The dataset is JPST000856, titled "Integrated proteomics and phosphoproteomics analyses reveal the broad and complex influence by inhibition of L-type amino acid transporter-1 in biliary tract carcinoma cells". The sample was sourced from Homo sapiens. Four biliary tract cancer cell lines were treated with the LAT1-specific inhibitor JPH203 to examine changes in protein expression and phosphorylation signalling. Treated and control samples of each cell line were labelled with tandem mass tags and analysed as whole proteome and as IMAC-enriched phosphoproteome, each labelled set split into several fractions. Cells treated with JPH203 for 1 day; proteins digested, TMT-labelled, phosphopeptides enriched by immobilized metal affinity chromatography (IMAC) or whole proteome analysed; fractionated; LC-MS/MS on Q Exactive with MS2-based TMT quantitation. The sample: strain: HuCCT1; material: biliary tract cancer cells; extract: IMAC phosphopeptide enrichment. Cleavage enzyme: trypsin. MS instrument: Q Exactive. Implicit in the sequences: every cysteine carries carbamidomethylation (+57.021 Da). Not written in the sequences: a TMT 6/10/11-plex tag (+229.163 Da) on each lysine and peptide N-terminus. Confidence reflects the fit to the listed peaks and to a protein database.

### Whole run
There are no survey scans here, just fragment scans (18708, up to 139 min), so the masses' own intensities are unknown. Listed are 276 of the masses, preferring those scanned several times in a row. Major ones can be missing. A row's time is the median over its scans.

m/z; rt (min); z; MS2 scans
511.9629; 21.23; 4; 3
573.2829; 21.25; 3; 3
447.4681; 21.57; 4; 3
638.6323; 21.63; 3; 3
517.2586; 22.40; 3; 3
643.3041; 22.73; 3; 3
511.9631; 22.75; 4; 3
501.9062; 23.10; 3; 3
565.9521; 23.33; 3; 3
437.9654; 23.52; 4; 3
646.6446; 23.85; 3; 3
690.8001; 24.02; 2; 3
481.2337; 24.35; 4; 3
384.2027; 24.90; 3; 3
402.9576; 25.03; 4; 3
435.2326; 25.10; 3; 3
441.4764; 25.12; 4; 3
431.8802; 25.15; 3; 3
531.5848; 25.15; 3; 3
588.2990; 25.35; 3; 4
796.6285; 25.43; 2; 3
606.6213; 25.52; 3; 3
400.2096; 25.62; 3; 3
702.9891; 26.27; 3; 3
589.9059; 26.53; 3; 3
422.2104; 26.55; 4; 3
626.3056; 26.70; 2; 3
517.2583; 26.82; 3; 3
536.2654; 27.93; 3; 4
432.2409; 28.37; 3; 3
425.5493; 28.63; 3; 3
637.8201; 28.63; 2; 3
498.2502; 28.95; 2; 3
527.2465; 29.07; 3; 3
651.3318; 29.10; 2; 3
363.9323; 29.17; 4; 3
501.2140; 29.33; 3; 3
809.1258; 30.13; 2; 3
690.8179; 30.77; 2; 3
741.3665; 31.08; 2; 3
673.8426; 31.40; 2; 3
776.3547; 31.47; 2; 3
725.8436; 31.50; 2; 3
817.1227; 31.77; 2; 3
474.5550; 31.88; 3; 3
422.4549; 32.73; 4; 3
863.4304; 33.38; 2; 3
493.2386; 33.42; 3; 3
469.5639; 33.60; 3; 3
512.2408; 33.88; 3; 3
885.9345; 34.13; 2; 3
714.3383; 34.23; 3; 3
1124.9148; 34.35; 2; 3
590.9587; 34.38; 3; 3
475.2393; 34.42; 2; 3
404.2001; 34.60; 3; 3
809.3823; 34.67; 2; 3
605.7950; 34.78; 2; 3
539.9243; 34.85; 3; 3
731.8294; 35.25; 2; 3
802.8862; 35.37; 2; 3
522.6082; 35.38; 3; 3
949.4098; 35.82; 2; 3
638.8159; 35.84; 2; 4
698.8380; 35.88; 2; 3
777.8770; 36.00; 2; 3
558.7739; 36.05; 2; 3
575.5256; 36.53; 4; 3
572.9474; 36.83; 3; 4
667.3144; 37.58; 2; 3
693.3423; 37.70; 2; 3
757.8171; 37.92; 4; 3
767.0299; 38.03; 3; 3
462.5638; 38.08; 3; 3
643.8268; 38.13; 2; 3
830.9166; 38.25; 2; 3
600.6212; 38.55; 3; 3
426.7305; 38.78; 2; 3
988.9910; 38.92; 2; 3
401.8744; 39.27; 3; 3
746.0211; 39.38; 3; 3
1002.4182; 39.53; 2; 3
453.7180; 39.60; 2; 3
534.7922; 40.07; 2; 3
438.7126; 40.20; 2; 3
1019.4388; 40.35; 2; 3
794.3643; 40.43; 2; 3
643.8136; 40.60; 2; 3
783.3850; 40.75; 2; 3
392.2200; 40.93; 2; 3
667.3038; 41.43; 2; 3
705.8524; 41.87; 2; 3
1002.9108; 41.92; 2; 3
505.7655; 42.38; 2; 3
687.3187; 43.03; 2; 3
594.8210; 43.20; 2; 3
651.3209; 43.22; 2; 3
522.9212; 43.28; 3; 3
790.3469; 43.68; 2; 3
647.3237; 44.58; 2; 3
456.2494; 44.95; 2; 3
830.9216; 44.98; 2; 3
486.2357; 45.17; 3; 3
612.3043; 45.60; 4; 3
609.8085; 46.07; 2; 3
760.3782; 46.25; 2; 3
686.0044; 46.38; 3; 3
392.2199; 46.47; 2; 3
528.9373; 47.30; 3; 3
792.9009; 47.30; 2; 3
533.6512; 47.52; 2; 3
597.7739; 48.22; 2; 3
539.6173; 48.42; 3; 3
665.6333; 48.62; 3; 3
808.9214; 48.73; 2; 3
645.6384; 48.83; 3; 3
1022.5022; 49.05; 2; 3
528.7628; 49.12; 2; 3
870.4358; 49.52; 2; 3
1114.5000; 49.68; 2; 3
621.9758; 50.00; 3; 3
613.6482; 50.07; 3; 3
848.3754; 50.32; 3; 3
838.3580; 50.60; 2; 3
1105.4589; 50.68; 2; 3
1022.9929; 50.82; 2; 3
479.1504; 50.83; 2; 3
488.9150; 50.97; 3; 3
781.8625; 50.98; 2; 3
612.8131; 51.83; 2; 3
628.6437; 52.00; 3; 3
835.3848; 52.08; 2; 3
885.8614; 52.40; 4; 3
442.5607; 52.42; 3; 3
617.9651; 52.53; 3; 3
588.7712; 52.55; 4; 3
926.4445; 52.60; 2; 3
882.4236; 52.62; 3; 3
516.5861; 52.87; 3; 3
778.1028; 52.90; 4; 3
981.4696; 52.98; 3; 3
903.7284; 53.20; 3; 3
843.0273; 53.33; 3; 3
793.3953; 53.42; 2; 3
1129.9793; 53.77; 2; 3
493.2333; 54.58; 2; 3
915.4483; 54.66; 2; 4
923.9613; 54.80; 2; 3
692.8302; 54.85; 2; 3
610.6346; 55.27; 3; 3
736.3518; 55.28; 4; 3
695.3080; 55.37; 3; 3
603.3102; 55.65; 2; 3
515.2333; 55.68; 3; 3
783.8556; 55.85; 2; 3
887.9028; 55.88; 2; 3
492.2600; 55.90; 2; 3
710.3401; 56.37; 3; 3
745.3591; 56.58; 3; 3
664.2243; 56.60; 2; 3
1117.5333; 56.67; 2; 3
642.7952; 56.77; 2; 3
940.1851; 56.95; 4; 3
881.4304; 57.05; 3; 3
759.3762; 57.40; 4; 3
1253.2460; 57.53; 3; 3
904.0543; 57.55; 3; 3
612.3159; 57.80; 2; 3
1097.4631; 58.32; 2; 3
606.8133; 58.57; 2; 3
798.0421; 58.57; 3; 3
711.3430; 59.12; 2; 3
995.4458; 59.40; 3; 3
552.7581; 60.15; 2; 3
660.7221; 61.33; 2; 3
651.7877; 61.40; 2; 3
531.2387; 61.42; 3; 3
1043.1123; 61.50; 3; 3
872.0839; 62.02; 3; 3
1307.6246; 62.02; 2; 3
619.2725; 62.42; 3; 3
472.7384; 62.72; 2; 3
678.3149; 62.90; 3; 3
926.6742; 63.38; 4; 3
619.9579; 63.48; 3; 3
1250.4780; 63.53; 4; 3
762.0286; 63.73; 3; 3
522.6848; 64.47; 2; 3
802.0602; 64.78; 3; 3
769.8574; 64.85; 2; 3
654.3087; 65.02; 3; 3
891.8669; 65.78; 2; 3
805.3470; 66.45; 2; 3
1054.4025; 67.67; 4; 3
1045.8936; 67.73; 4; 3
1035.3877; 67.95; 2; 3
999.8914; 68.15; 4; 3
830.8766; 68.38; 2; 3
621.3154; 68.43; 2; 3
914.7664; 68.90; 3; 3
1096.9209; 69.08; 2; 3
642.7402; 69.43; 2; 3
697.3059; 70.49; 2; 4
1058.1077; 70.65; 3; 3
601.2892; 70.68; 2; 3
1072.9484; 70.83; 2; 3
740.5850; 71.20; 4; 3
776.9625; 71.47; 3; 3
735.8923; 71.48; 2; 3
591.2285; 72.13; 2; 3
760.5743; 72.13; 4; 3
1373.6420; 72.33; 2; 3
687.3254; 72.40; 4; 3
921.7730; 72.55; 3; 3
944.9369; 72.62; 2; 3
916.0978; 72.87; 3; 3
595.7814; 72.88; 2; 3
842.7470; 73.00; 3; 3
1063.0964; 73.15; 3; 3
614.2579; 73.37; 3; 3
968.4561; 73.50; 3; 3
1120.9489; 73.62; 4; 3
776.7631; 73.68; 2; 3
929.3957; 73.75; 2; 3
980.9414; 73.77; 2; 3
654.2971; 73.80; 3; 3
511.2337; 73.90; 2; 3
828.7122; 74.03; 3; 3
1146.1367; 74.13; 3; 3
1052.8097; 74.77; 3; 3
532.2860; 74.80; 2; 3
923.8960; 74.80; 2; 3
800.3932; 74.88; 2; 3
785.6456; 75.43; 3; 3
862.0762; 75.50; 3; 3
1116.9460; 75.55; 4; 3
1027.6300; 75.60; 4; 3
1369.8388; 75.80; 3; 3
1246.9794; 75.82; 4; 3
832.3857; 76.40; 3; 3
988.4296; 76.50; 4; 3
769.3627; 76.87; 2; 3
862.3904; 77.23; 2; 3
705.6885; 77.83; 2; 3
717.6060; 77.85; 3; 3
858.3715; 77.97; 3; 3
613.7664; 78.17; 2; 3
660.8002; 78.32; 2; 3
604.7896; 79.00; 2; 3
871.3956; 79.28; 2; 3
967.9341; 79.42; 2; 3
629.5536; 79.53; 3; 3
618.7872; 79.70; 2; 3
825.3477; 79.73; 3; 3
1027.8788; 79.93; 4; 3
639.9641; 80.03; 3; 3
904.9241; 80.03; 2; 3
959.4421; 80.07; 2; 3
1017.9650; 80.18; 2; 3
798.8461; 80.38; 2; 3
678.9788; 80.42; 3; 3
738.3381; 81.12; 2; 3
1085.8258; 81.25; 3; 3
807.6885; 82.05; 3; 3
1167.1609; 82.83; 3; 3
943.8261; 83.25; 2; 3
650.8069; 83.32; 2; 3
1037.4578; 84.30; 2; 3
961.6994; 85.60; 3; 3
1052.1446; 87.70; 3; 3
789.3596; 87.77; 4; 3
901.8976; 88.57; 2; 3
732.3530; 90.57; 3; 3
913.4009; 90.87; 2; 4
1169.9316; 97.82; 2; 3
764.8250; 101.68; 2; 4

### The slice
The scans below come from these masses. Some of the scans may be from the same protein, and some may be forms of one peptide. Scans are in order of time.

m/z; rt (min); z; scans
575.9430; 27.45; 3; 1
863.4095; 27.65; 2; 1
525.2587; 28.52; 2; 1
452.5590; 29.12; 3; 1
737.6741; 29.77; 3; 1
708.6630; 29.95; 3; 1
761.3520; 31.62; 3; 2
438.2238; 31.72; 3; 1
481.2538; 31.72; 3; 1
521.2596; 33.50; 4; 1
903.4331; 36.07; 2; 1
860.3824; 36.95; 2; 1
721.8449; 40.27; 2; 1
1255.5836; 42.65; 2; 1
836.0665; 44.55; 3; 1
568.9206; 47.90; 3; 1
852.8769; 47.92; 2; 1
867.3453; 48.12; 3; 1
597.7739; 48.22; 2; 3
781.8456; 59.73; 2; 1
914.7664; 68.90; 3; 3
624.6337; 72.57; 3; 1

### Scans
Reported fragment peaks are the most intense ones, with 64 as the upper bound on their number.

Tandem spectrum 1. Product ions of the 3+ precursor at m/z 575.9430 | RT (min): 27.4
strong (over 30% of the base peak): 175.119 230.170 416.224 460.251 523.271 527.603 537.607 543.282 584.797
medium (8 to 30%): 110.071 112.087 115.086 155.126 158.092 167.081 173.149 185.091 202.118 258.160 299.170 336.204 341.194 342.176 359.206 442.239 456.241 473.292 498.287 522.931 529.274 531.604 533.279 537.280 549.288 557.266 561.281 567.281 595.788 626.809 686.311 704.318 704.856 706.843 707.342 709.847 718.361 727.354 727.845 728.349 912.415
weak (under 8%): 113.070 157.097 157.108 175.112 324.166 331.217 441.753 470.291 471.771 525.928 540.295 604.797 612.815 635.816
Ions assigned:
- 175.119: y1 +R
- 460.251: y4 +TPS
- 704.318: y6 +ED
- 258.160: b2^2 +ER
- 157.108: y1-H2O
- 158.092: y1-NH3
- 341.194: y3-H2O
- 342.176: y3-NH3
- 442.239: y4-H2O
- 557.266: y5-H2O
- 686.311: y6-H2O
- 498.287: b2-NH3
- 584.797: b8-H3PO4^2
- 331.217: a1
- 543.282: precursor-H3PO4^3
- 112.087: Imm-R-NH3
- 230.170: whole tag
Interpretation: ERPSS[+79.9663]REDTPSR
Estimated probability: 60%
Also possible: ERPS[+79.9663]SREDTPSR - 30%; another sequence or form - 10%
The fragments leave the site open.
Protein: Tight junction protein 2 (TJP2, Q9UDY2)

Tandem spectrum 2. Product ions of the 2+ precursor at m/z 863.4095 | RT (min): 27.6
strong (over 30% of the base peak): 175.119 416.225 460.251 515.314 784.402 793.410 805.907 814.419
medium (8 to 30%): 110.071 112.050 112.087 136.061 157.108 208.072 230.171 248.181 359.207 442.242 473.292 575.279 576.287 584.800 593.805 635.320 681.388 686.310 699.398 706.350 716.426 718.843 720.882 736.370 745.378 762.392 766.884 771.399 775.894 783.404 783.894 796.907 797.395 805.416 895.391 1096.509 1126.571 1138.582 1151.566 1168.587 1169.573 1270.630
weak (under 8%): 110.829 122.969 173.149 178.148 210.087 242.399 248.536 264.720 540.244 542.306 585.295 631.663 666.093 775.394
Ions assigned:
- 175.119: y1 +R
- 460.251: y4 +TPS
- 575.279: y5 +D
- 515.314: b2 +ER
- 699.398: b4 +PS
- 157.108: y1-H2O
- 442.242: y4-H2O
- 686.310: y6-H2O
- 681.388: b4-H2O
- 1168.587: b8-H3PO4
- 584.800: b8-H3PO4^2
- 635.320: b9-H3PO4^2
- 814.419: precursor-H3PO4^2
- 112.087: Imm-R-NH3
- 230.171: whole tag
Interpretation: ERPSS[+79.9663]REDTPSR
Estimated probability: 60%
Also possible: ERPSSREDTPS[+79.9663]R - 20%; ERPSSREDT[+79.9663]PSR - 15%; ERPS[+79.9663]SREDTPSR - 5%
The fragments leave the site open.
Protein: Tight junction protein 2 (TJP2, Q9UDY2)

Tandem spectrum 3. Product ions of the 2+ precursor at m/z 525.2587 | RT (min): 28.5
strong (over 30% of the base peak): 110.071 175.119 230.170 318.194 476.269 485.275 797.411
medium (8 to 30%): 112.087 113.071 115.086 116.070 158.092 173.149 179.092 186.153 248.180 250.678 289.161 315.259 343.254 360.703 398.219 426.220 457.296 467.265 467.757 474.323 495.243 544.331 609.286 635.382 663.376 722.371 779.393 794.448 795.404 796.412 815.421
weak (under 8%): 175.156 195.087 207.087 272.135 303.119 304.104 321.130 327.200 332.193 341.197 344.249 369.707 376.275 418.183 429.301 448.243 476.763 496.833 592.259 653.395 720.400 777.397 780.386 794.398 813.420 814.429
Ions assigned:
- 175.119: y1 +R
- 289.161: y3 +GG
- 426.220: y4 +H
- 343.254: b1 +L
- 457.296: b2 +N
- 158.092: y1-NH3
- 272.135: y3-NH3
- 495.243: y5-H3PO4
- 609.286: y6-H3PO4
- 663.376: b4-H3PO4
- 332.193: b4-H3PO4^2
- 720.400: b5-H3PO4
- 360.703: b5-H3PO4^2
- 315.259: a1
- 429.301: a2
- 476.269: precursor-H3PO4^2
- 110.071: Imm-H
- 112.087: Imm-R-NH3
- 230.170: whole tag
Interpretation: LNS[+79.9663]HGGR
Estimated probability: 99%
Protein: Tight junction protein 2 (TJP2, Q9UDY2)

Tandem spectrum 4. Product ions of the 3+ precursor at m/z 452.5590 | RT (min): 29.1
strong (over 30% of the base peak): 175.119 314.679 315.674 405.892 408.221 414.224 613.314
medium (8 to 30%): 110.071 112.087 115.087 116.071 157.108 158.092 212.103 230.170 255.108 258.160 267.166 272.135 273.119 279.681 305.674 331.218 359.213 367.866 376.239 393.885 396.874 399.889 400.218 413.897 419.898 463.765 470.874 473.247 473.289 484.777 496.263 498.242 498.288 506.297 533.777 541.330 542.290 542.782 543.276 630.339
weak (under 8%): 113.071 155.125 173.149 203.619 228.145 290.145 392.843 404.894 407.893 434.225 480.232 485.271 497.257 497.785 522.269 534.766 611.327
Ions assigned:
- 175.119: y1 +R
- 290.145: y2 +D
- 359.213: b1 +E
- 258.160: b2^2 +R
- 630.339: b3 +D
- 315.674: b3^2
- 157.108: y1-H2O
- 158.092: y1-NH3
- 272.135: y2-H2O
- 273.119: y2-NH3
- 314.679: y5-H3PO4^2
- 498.288: b2-NH3
- 613.314: b3-NH3
- 484.777: b6-H3PO4^2
- 542.290: b7-H3PO4^2
- 331.218: a1
- 419.898: precursor-H3PO4^3
- 112.087: Imm-R-NH3
- 230.170: whole tag
Interpretation: ERDLS[+79.9663]RDR
Estimated probability: 98%
Protein: Tight junction protein 2 (TJP2, Q9UDY2)

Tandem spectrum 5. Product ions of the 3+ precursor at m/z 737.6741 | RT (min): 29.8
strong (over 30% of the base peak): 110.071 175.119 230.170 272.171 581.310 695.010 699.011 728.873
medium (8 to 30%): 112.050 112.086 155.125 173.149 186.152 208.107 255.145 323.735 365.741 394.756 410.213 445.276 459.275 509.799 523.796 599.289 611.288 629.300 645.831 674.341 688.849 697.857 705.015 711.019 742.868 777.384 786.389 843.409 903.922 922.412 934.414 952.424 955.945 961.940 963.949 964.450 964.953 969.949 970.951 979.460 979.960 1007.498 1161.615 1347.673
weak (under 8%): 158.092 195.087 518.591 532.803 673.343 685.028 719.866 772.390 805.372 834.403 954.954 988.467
Ions assigned:
- 175.119: y1 +R
- 272.171: y2 +P
- 394.756: b3^2 +SKN
- 459.275: b4^2 +E
- 523.796: b5^2 +E
- 1161.615: b6 +D
- 581.310: b6^2
- 645.831: b7^2 +E
- 1347.673: b8 +G
- 674.341: b8^2
- 742.868: b9^2 +H
- 786.389: b10^2 +S
- 843.409: b11^2 +N
- 158.092: y1-NH3
- 255.145: y2-NH3
- 629.300: y6-H3PO4
- 952.424: y9-H3PO4
- 777.384: b10-H2O^2
- 834.403: b11-H2O^2
- 705.015: precursor-H3PO4^3
- 195.087: internal-GH
- 110.071: Imm-H
- 112.086: Imm-R-NH3
- 230.170: whole tag
Interpretation: SKNEEDEGHSNSS[+79.9663]PR
Estimated probability: 80%
Also possible: SKNEEDEGHS[+79.9663]NSSPR - 10%; SKNEEDEGHSNS[+79.9663]SPR - 5%
The fragments leave the site open.
Protein: Heterogeneous nuclear ribonucleoprotein D0 (HNRNPD, Q14103)

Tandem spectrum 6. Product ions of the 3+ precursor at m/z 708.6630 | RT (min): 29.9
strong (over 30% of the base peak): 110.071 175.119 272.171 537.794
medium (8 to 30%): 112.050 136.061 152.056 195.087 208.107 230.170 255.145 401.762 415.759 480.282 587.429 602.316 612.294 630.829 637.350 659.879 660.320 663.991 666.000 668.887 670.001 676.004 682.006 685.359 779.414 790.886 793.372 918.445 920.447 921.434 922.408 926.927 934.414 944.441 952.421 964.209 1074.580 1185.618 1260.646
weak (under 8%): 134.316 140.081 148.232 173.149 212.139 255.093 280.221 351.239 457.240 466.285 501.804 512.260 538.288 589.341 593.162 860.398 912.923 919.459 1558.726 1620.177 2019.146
Ions assigned:
- 175.119: y1 +R
- 272.171: y2 +P
- 587.429: b1 +K
- 351.239: b2^2 +N
- 415.759: b3^2 +E
- 480.282: b4^2 +E
- 1074.580: b5 +D
- 537.794: b5^2
- 602.316: b6^2 +E
- 1260.646: b7 +G
- 630.829: b7^2
- 255.145: y2-NH3
- 952.421: y9-H3PO4
- 1185.618: b6-H2O
- 790.886: b10-H3PO4^2
- 676.004: precursor-H3PO4^3
- 195.087: internal-GH
- 110.071: Imm-H
- 230.170: whole tag
Interpretation: KNEEDEGHS[+79.9663]NSSPR
Estimated probability: 50%
Also possible: KNEEDEGHSNSS[+79.9663]PR - 45%
The fragments leave the site open.
Protein: Heterogeneous nuclear ribonucleoprotein D0 (HNRNPD, Q14103)

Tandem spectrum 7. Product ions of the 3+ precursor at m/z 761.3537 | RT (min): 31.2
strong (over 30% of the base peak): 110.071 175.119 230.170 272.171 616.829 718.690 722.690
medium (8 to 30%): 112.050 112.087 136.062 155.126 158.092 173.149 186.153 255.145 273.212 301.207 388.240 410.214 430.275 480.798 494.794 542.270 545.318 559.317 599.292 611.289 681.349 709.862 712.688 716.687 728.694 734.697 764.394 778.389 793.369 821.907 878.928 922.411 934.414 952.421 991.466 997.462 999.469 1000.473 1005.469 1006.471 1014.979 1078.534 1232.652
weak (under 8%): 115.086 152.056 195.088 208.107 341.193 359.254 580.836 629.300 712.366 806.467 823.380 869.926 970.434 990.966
Ions assigned:
- 175.119: y1 +R
- 272.171: y2 +P
- 301.207: b1 +A
- 388.240: b2 +S
- 430.275: b4^2 +KN
- 494.794: b5^2 +E
- 559.317: b6^2 +E
- 1232.652: b7 +D
- 616.829: b7^2
- 681.349: b8^2 +E
- 709.862: b9^2 +G
- 778.389: b10^2 +H
- 821.907: b11^2 +S
- 878.928: b12^2 +N
- 158.092: y1-NH3
- 255.145: y2-NH3
- 341.193: y3-H3PO4
- 542.270: y5-H3PO4
- 629.300: y6-H3PO4
- 823.380: y8-H3PO4
- 952.421: y9-H3PO4
- 869.926: b12-H2O^2
- 273.212: a1
- 728.694: precursor-H3PO4^3
- 195.088: internal-GH
- 110.071: Imm-H
- 112.087: Imm-R-NH3
- 230.170: whole tag
Interpretation: ASKNEEDEGHSNSS[+79.9663]PR
Estimated probability: 98%
Protein: Heterogeneous nuclear ribonucleoprotein D0 (HNRNPD, Q14103)

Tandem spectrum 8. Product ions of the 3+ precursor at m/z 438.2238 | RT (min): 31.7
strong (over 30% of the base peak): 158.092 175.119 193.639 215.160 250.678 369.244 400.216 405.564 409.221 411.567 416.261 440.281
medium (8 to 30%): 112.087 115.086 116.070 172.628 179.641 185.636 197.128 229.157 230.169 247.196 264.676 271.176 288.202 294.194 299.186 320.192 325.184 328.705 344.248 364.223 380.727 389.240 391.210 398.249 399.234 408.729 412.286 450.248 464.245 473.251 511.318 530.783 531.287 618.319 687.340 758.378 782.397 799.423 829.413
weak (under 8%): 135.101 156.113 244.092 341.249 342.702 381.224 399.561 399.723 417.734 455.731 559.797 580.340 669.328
Ions assigned:
- 175.119: y1 +R
- 288.202: y2 +L
- 416.261: y3 +Q
- 531.287: y4 +D
- 618.319: y5 +S
- 193.639: b1^2 +R
- 229.157: b2^2 +A
- 264.676: b3^2 +A
- 158.092: y1-NH3
- 271.176: y2-NH3
- 398.249: y3-H2O
- 399.234: y3-NH3
- 687.340: y6-H3PO4
- 758.378: y7-H3PO4
- 829.413: y8-H3PO4
- 440.281: b2-NH3
- 511.318: b3-NH3
- 299.186: b4-H3PO4^2
- 342.702: b5-H3PO4^2
- 799.423: b6-H3PO4
- 400.216: b6-H3PO4^2
- 464.245: b7-H3PO4^2
- 405.564: precursor-H3PO4^3
- 244.092: internal-DQ
- 112.087: Imm-R-NH3
- 230.169: whole tag
Interpretation: RAAS[+79.9663]SDQLR
Estimated probability: 99%
Protein: Tight junction protein 2 (TJP2, Q9UDY2)

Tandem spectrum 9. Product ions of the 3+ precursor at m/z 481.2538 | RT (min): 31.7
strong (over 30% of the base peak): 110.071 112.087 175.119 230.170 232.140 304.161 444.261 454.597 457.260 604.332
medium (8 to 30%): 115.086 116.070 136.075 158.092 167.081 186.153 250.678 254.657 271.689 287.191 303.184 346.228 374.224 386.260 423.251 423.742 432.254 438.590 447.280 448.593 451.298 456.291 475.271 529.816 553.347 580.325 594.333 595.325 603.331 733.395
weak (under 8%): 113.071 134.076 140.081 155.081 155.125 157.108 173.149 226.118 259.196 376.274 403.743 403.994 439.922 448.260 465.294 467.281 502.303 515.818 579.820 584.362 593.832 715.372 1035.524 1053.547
Ions assigned:
- 175.119: y1 +R
- 304.161: y2 +E
- 444.261: y5^2 +PKE
- 287.191: b1 +G
- 374.224: b2 +S
- 157.108: y1-H2O
- 158.092: y1-NH3
- 457.260: b3-H3PO4
- 456.291: b5-H3PO4^2
- 259.196: a1
- 346.228: a2
- 448.593: precursor-H3PO4^3
- 584.362: internal-PKE
- 112.087: Imm-R-NH3
- 230.170: whole tag
Interpretation: GST[+79.9663]PKEER
Estimated probability: 98%
Protein: CTD small phosphatase-like protein 2 (CTDSPL2, Q05D32)

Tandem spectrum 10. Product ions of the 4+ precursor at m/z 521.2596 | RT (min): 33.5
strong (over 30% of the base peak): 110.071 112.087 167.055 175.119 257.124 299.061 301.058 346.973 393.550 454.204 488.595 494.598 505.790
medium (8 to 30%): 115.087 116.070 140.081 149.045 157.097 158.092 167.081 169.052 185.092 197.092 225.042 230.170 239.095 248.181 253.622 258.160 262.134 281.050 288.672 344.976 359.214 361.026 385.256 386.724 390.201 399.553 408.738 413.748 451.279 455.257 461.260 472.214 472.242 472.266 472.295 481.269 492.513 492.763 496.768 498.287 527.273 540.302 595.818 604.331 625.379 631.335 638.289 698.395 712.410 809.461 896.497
Ions assigned:
- 175.119: y1 +R
- 408.738: y7^2
- 359.214: b1 +E
- 258.160: b2^2 +R
- 158.092: y1-NH3
- 698.395: y6-NH3
- 498.287: b2-NH3
- 496.768: precursor-H3PO4^4
- 112.087: Imm-R-NH3
- 230.170: whole tag
Interpretation: ERPSS[+79.9663]REDTPSRLSR
Estimated probability: 20%
Also possible: ERPS[+79.9663]SREDTPSRLSR - 15%; another sequence or form - 65%
The fragments leave the site open.
Protein: Tight junction protein 2 (TJP2, Q9UDY2), if the peptide is right

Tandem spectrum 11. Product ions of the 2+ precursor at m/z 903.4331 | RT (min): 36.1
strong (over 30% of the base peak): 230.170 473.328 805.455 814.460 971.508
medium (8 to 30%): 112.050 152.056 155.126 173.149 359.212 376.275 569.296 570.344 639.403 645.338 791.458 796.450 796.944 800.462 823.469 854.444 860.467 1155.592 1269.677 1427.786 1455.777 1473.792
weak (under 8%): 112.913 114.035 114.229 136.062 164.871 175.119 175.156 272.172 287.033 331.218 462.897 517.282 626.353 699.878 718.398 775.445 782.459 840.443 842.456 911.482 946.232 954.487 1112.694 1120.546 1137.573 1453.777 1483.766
Ions assigned:
- 376.275: y1 +K
- 473.328: y2 +P
- 359.212: b1 +E
- 517.282: b3 +TG
- 645.338: b4 +Q
- 639.403: y4-H3PO4
- 971.508: b7-H3PO4
- 331.218: a1
- 854.444: precursor-H3PO4^2
- 230.170: whole tag
Interpretation: ETGQTRS[+79.9663]PS[+79.9663]PK
Estimated probability: 90%
Also possible: ETGQT[+79.9663]RSPS[+79.9663]PK - 5%
The fragments leave the site open.
Protein: Pre-mRNA-splicing factor CWC25 homolog (CWC25, Q9NXE8)

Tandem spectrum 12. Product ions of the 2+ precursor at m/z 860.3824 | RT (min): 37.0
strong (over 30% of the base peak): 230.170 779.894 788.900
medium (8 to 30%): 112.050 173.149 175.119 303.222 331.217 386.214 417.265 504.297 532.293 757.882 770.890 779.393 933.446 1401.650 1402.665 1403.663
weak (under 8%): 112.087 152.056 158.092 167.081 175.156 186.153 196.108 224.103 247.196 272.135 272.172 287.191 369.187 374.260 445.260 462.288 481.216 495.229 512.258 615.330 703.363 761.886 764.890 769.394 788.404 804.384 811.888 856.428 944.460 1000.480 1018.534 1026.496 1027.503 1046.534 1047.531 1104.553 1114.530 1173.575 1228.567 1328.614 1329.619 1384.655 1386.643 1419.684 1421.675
Ions assigned:
- 175.119: y1 +R
- 386.214: y3 +PN
- 331.217: b1 +T
- 445.260: b2 +N
- 532.293: b3 +S
- 158.092: y1-NH3
- 272.135: y2-NH3
- 369.187: y3-NH3
- 512.258: y5-H3PO4
- 769.394: y8-H3PO4
- 856.428: y9-H3PO4
- 615.330: b4-CH4SO
- 933.446: b8-CH4SO
- 1046.534: b9-CH4SO
- 303.222: a1
- 417.265: a2
- 504.297: a3
- 112.087: Imm-R-NH3
- 230.170: whole tag
Interpretation: TNSM[+15.9949]SSSGLGS[+79.9663]PNR
Estimated probability: 95%
Protein: CCR4-NOT transcription complex subunit 2 (CNOT2, Q9NZN8)

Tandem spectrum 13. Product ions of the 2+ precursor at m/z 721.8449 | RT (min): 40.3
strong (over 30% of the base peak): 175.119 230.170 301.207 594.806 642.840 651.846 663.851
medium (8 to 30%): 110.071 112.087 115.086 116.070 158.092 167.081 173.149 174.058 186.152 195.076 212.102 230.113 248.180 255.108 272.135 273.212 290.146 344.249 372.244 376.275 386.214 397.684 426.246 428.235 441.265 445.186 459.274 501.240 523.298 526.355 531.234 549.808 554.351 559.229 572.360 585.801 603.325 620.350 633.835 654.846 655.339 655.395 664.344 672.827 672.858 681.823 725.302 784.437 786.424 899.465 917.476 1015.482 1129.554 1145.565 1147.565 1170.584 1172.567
Ions assigned:
- 175.119: y1 +R
- 290.146: y2 +D
- 301.207: b1 +A
- 372.244: b2 +A
- 459.274: b3 +S
- 572.360: b4 +L
- 158.092: y1-NH3
- 272.135: y2-H2O
- 428.235: y3-H2O
- 441.265: b3-H2O
- 554.351: b4-H2O
- 655.395: b5-H3PO4
- 784.437: b6-H3PO4
- 899.465: b7-H3PO4
- 1170.584: b9-H3PO4
- 585.801: b9-H3PO4^2
- 273.212: a1
- 344.249: a2
- 672.858: precursor-H3PO4^2
- 112.087: Imm-R-NH3
- 230.170: whole tag
Interpretation: AASLT[+79.9663]EDRDR
Estimated probability: 98%
Protein: Eukaryotic translation initiation factor 4 gamma 1 (EIF4G1, Q04637)

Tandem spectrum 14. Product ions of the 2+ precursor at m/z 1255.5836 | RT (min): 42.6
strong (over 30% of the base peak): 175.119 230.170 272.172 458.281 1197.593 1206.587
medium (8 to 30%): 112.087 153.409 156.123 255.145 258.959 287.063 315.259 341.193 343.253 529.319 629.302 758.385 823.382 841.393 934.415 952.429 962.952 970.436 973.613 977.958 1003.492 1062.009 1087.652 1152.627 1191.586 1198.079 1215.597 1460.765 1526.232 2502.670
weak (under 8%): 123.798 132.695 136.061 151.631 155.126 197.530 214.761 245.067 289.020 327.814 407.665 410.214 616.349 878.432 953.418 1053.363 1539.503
Relative to scan 7, the neutral mass is about 228.11 Da heavier. Recurring here: that scan's y1 and y2. Shifted by that mass: scan 7's b1 to 529.319 (b3 here), b2 to 616.349 (b4 here), b7 to 1460.765 (b9 here).
Ions assigned:
- 175.119: y1 +R
- 272.172: y2 +P
- 343.253: b1 +I
- 458.281: b2 +D
- 529.319: b3 +A
- 616.349: b4 +S
- 973.613: b5 +K
- 1087.652: b6 +N
- 1460.765: b9 +EED
- 255.145: y2-NH3
- 341.193: y3-H3PO4
- 629.302: y6-H3PO4
- 823.382: y8-H3PO4
- 952.429: y9-H3PO4
- 977.958: y16-H3PO4^2
- 315.259: a1
- 1206.587: precursor-H3PO4^2
- 112.087: Imm-R-NH3
- 230.170: whole tag
Interpretation: IDASKNEEDEGHSNSS[+79.9663]PR
Estimated probability: 95%
Protein: Heterogeneous nuclear ribonucleoprotein D0 (HNRNPD, Q14103)

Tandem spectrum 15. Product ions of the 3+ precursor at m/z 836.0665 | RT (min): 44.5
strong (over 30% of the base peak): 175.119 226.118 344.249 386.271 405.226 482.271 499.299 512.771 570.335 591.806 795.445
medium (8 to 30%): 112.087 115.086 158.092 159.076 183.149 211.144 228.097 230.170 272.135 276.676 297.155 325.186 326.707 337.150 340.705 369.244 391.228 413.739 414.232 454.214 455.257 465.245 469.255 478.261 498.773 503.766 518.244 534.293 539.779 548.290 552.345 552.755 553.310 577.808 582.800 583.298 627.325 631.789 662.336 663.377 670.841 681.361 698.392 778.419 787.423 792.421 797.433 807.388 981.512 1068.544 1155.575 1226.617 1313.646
Ions assigned:
- 175.119: y1 +R
- 499.299: y4 +PLN
- 570.335: y5 +A
- 698.392: y6 +Q
- 795.445: y7 +P
- 386.271: b1 +R
- 454.214: b5^2
- 518.244: b6^2 +Q
- 158.092: y1-NH3
- 272.135: y2-NH3
- 482.271: y4-NH3
- 553.310: y5-NH3
- 681.361: y6-NH3
- 778.419: y7-NH3
- 552.345: b3-H3PO4
- 276.676: b3-H3PO4^2
- 340.705: b4-H3PO4^2
- 405.226: b5-H3PO4^2
- 469.255: b6-H3PO4^2
- 512.771: b7-H3PO4^2
- 552.755: b7-H2O^2
- 548.290: b8-H3PO4^2
- 591.806: b9-H3PO4^2
- 631.789: b9-H2O^2
- 627.325: b10-H3PO4^2
- 670.841: b11-H3PO4^2
- 159.076: internal-SA
- 183.149: internal-PL-CO
- 211.144: internal-PL
- 226.118: internal-QP
- 297.155: internal-PQA
- 325.186: internal-PLN
- 112.087: Imm-R-NH3
- 230.170: whole tag
Interpretation: RPS[+79.9663]QEQSASASSGQPQAPLNR selected as M+1
Estimated probability: 55%
Also possible: RPSQEQSAS[+79.9663]ASSGQ[+0.9840]PQAPLNR - 45%
Protein: FK506-binding protein 15 (FKBP15, Q5T1M5)

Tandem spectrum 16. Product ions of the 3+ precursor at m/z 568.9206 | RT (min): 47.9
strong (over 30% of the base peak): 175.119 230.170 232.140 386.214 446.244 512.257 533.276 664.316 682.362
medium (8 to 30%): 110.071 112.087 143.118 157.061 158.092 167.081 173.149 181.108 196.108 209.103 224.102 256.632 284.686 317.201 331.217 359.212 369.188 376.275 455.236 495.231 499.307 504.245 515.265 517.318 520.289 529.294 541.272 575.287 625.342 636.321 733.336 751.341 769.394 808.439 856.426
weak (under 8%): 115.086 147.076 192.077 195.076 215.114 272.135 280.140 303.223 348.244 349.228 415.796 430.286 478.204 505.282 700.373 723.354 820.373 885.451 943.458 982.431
Ions assigned:
- 175.119: y1 +R
- 386.214: y3 +PN
- 331.217: b1 +T
- 158.092: y1-NH3
- 272.135: y2-NH3
- 369.188: y3-NH3
- 455.236: y4-H3PO4
- 512.257: y5-H3PO4
- 256.632: y5-H3PO4^2
- 625.342: y6-H3PO4
- 682.362: y7-H3PO4
- 769.394: y8-H3PO4
- 856.426: y9-H3PO4
- 943.458: y10-H3PO4
- 515.265: b3-NH3
- 733.336: b5-NH3
- 820.373: b6-NH3
- 303.223: a1
- 112.087: Imm-R-NH3
- 230.170: whole tag
Interpretation: TNSMSSSGLGS[+79.9663]PNR selected as M+1
Estimated probability: 60%
Also possible: another sequence or form - 40%
Protein: CCR4-NOT transcription complex subunit 2 (CNOT2, Q9NZN8), if the peptide is right

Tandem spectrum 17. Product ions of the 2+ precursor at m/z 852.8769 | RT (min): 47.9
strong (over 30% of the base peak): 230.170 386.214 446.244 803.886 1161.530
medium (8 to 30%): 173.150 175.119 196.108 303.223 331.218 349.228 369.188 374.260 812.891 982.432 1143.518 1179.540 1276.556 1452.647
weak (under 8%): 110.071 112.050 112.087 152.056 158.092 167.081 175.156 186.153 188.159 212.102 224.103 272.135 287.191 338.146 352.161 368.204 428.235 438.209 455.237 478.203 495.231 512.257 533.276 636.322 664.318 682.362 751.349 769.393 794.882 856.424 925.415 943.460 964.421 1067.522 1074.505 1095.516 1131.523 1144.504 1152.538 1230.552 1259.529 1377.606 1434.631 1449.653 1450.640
Ions assigned:
- 175.119: y1 +R
- 386.214: y3 +PN
- 1259.529: y12
- 331.218: b1 +T
- 158.092: y1-NH3
- 272.135: y2-NH3
- 368.204: y3-H2O
- 369.188: y3-NH3
- 455.237: y4-H3PO4
- 512.257: y5-H3PO4
- 682.362: y7-H3PO4
- 769.393: y8-H3PO4
- 856.424: y9-H3PO4
- 943.460: y10-H3PO4
- 1074.505: y11-H3PO4
- 1161.530: y12-H3PO4
- 428.235: b2-NH3
- 964.421: b8-NH3
- 303.223: a1
- 112.087: Imm-R-NH3
- 230.170: whole tag
Interpretation: TNSMSSSGLGS[+79.9663]PNR selected as M+1
Estimated probability: 70%
Also possible: TN[+0.9840]S[+79.9663]MSSSGLGSPNR - 5%; another sequence or form - 25%
Protein: CCR4-NOT transcription complex subunit 2 (CNOT2, Q9NZN8), if the peptide is right

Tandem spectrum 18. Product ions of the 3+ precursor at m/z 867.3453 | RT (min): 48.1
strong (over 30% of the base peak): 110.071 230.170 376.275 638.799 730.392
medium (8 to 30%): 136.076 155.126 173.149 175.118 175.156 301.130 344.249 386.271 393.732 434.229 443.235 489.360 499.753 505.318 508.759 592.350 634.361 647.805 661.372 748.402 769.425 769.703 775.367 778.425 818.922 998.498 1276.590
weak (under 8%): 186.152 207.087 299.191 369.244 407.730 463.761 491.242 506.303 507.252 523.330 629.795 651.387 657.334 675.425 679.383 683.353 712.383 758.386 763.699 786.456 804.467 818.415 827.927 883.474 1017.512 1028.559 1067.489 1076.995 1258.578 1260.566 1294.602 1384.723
Ions assigned:
- 376.275: y1 +K
- 505.318: y2 +E
- 592.350: y3 +S
- 679.383: y4 +S
- 386.271: b1 +R
- 523.330: b2 +H
- 651.387: b3 +Q
- 407.730: b4^2 +Y
- 661.372: y4-H2O
- 748.402: y5-H3PO4
- 443.235: y6-H3PO4^2
- 506.303: b2-NH3
- 634.361: b3-NH3
- 883.474: b5-H3PO4
- 998.498: b6-H3PO4
- 499.753: b6-H3PO4^2
- 1276.590: b8-H3PO4
- 638.799: b8-H3PO4^2
- 110.071: Imm-H
- 136.076: Imm-Y
- 230.170: whole tag
Interpretation: RHQYS[+79.9663]DYDY[+79.9663]HS[+79.9663]SSEK
Estimated probability: 60%
Also possible: RHQYS[+79.9663]DYDY[+79.9663]HSS[+79.9663]SEK - 35%
The fragments leave the site open.
Protein: Tight junction protein 2 (TJP2, Q9UDY2)

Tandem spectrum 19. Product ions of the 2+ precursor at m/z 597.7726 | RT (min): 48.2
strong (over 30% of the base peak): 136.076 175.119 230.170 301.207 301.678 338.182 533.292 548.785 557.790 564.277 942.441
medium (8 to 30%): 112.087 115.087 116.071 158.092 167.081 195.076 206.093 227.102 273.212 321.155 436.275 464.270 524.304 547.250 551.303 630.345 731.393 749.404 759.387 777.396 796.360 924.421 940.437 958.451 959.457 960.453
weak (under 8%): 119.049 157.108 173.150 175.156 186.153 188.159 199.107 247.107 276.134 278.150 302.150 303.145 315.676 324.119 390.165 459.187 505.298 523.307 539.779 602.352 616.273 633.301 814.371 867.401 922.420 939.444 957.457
Ions assigned:
- 175.119: y1 +R
- 338.182: y2 +Y
- 564.277: y4 +PE
- 301.207: b1 +A
- 464.270: b2 +Y
- 157.108: y1-H2O
- 158.092: y1-NH3
- 321.155: y2-NH3
- 547.250: y4-NH3
- 633.301: y5-H3PO4
- 796.360: y6-H3PO4
- 533.292: b3-H3PO4
- 630.345: b4-H3PO4
- 759.387: b5-H3PO4
- 273.212: a1
- 436.275: a2
- 548.785: precursor-H3PO4^2
- 199.107: internal-PE-CO
- 227.102: internal-PE
- 390.165: internal-PEY
- 112.087: Imm-R-NH3
- 136.076: Imm-Y
- 230.170: whole tag
Interpretation: AYS[+79.9663]PEYR
Estimated probability: 99%
Protein: Tight junction protein 2 (TJP2, Q9UDY2)

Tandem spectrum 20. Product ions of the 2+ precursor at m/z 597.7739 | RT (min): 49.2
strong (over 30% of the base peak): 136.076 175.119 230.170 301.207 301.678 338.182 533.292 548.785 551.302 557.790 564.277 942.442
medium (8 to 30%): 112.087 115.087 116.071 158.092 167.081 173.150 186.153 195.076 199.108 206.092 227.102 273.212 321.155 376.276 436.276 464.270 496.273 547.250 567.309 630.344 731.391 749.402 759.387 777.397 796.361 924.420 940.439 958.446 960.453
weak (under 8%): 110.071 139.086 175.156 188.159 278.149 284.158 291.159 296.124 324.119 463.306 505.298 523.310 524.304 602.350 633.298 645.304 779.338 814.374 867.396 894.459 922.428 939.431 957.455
Same precursor as scan 19. Recurring here: that scan's b1, b2, y1, y2 and y4.
Ions assigned:
- 175.119: y1 +R
- 338.182: y2 +Y
- 564.277: y4 +PE
- 301.207: b1 +A
- 464.270: b2 +Y
- 158.092: y1-NH3
- 321.155: y2-NH3
- 547.250: y4-NH3
- 633.298: y5-H3PO4
- 796.361: y6-H3PO4
- 533.292: b3-H3PO4
- 630.344: b4-H3PO4
- 759.387: b5-H3PO4
- 273.212: a1
- 436.276: a2
- 548.785: precursor-H3PO4^2
- 199.108: internal-PE-CO
- 227.102: internal-PE
- 112.087: Imm-R-NH3
- 136.076: Imm-Y
- 230.170: whole tag
Interpretation: AYS[+79.9663]PEYR
Estimated probability: 99%
Protein: Tight junction protein 2 (TJP2, Q9UDY2)

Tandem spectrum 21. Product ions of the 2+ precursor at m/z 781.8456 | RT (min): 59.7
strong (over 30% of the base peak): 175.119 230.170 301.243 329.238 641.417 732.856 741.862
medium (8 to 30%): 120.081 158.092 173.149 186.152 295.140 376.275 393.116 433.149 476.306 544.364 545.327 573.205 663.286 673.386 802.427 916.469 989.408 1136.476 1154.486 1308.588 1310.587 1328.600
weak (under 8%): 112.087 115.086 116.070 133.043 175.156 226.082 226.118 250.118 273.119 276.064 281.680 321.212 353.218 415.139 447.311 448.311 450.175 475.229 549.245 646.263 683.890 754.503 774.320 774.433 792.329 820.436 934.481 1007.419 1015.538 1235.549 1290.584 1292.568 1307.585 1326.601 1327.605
Ions assigned:
- 175.119: y1 +R
- 450.175: y3 +CD
- 549.245: y4 +V
- 663.286: y5 +N
- 792.329: y6 +E
- 329.238: b1 +V
- 476.306: b2 +F
- 158.092: y1-NH3
- 273.119: y2-NH3
- 433.149: y3-NH3
- 646.263: y5-NH3
- 774.320: y6-H2O
- 989.408: y8-H3PO4
- 1136.476: y9-H3PO4
- 545.327: b3-H3PO4
- 673.386: b4-H3PO4
- 802.427: b5-H3PO4
- 916.469: b6-H3PO4
- 1015.538: b7-H3PO4
- 1290.584: b9-H3PO4
- 301.243: a1
- 448.311: a2
- 732.856: precursor-H3PO4^2
- 276.064: internal-CD
- 112.087: Imm-R-NH3
- 120.081: Imm-F
- 133.043: Imm-C(cam)
- 230.170: whole tag
Interpretation: VFS[+79.9663]QENVCDR
Estimated probability: 99%
Protein: CRACD-like protein (CRACDL, Q6NV74)

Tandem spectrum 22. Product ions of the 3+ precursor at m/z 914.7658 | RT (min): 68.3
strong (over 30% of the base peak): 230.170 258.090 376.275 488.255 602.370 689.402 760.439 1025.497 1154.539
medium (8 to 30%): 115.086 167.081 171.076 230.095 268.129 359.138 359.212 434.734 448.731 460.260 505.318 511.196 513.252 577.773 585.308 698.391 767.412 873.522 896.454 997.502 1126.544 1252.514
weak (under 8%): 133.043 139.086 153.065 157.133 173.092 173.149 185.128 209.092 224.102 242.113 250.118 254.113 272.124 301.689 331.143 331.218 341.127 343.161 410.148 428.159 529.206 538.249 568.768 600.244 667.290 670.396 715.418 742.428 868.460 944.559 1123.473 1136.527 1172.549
Ions assigned:
- 376.275: y1 +K
- 505.318: y2 +E
- 602.370: y3 +P
- 301.689: y3^2
- 689.402: y4 +S
- 760.439: y5 +A
- 873.522: y6 +I
- 944.559: y7 +A
- 359.212: b1 +E
- 488.255: b2 +E
- 585.308: b3 +P
- 698.391: b4 +L
- 1123.473: b7 +S[+79.9663]EE
- 1252.514: b8 +E
- 742.428: y5-H2O
- 767.412: b5-H3PO4
- 896.454: b6-H3PO4
- 1025.497: b7-H3PO4
- 1154.539: b8-H3PO4
- 331.218: a1
- 460.260: a2
- 670.396: a4
- 157.133: internal-AI-CO
- 173.092: internal-TA
- 185.128: internal-AI
- 230.095: internal-PC-CO
- 258.090: internal-PC
- 341.127: internal-PCT-H2O
- 359.138: internal-PCT
- 133.043: Imm-C(cam)
- 230.170: whole tag
Interpretation: EEPLS[+79.9663]EEEPCTSTAIASPEK
Estimated probability: 99%
Protein: Nucleolar protein 58 (NOP58, Q9Y2X3)

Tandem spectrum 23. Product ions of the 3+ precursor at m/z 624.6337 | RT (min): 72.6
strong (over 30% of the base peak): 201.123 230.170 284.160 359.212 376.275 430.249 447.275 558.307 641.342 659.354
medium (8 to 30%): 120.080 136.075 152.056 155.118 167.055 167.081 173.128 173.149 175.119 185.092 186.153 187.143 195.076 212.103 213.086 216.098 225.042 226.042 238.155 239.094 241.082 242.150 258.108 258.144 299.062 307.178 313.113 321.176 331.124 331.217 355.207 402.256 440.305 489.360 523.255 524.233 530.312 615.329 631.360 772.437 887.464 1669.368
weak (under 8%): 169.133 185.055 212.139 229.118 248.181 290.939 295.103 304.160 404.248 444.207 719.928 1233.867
Ions assigned:
- 359.212: b1 +E
- 430.249: b2 +A
- 558.307: b3 +Q
- 659.354: b4 +T
- 772.437: b5 +L
- 887.464: b6 +D
- 201.123: y2-H3PO4
- 641.342: b4-H2O
- 331.217: a1
- 402.256: a2
- 530.312: a3
- 631.360: a4
- 313.113: internal-DSQ-H2O
- 331.124: internal-DSQ
- 444.207: internal-LDSQ
- 230.170: whole tag
Interpretation: EAQTLDSQIQETS[+79.9663]I
Estimated probability: 70%
Also possible: EAQTLDS[+79.9663]QIQETSI - 20%; EAQTLDSQIQET[+79.9663]SI - 5%
The fragments leave the site open.
Protein: Microtubule-associated protein 4 (MAP4, P27816)

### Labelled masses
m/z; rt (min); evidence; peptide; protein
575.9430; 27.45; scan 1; ERPSS[+79.9663]REDTPSR (site uncertain); TJP2
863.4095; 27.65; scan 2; ERPSS[+79.9663]REDTPSR (site uncertain); TJP2
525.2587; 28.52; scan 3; LNS[+79.9663]HGGR; TJP2
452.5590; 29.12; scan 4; ERDLS[+79.9663]RDR; TJP2
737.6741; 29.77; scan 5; SKNEEDEGHSNSS[+79.9663]PR (site uncertain); HNRNPD
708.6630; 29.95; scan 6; KNEEDEGHS[+79.9663]NSSPR (site uncertain); HNRNPD
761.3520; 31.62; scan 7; ASKNEEDEGHSNSS[+79.9663]PR; HNRNPD
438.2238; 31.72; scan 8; RAAS[+79.9663]SDQLR; TJP2
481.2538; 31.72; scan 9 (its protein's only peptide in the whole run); GST[+79.9663]PKEER; CTDSPL2 (rests on one peptide)
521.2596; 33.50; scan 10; ERPSS[+79.9663]REDTPSRLSR (only a guess); TJP2, if the peptide is right
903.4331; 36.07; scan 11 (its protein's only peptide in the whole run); ETGQTRS[+79.9663]PS[+79.9663]PK (site uncertain); CWC25 (rests on one peptide)
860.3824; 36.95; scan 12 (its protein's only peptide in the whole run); TNSM[+15.9949]SSSGLGS[+79.9663]PNR; CNOT2 (rests on one peptide)
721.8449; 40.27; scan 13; AASLT[+79.9663]EDRDR; EIF4G1
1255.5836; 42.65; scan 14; IDASKNEEDEGHSNSS[+79.9663]PR; HNRNPD
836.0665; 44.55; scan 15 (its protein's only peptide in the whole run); RPS[+79.9663]QEQSASASSGQPQAPLNR selected as M+1 (modification uncertain); FKBP15 (rests on one peptide)
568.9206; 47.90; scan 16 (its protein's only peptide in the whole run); TNSMSSSGLGS[+79.9663]PNR selected as M+1 (uncertain); CNOT2, if the peptide is right (rests on one peptide)
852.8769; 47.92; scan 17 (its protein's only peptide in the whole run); TNSMSSSGLGS[+79.9663]PNR selected as M+1 (uncertain); CNOT2, if the peptide is right (rests on one peptide)
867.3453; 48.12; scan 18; RHQYS[+79.9663]DYDY[+79.9663]HS[+79.9663]SSEK (site uncertain); TJP2
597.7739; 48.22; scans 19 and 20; AYS[+79.9663]PEYR; TJP2
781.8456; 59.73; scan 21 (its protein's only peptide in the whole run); VFS[+79.9663]QENVCDR; CRACDL (rests on one peptide)
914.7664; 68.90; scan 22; EEPLS[+79.9663]EEEPCTSTAIASPEK; NOP58
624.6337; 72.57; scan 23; EAQTLDSQIQETS[+79.9663]I (site uncertain); MAP4

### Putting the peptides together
- Scans 1, 2, 3, 4, 8, 18, 19 and 20: 6 peptides of Tight junction protein 2 (TJP2, Q9UDY2). These scans cover residues 161-167, 188-195, 264-270, 420-434, 437-448 and 975-983 of its 1190 residues. Scan 10 may belong here too.
- Scans 5, 6, 7 and 14: 4 peptides of Heterogeneous nuclear ribonucleoprotein D0 (HNRNPD, Q14103). These scans cover residues 68-85 of its 355 residues.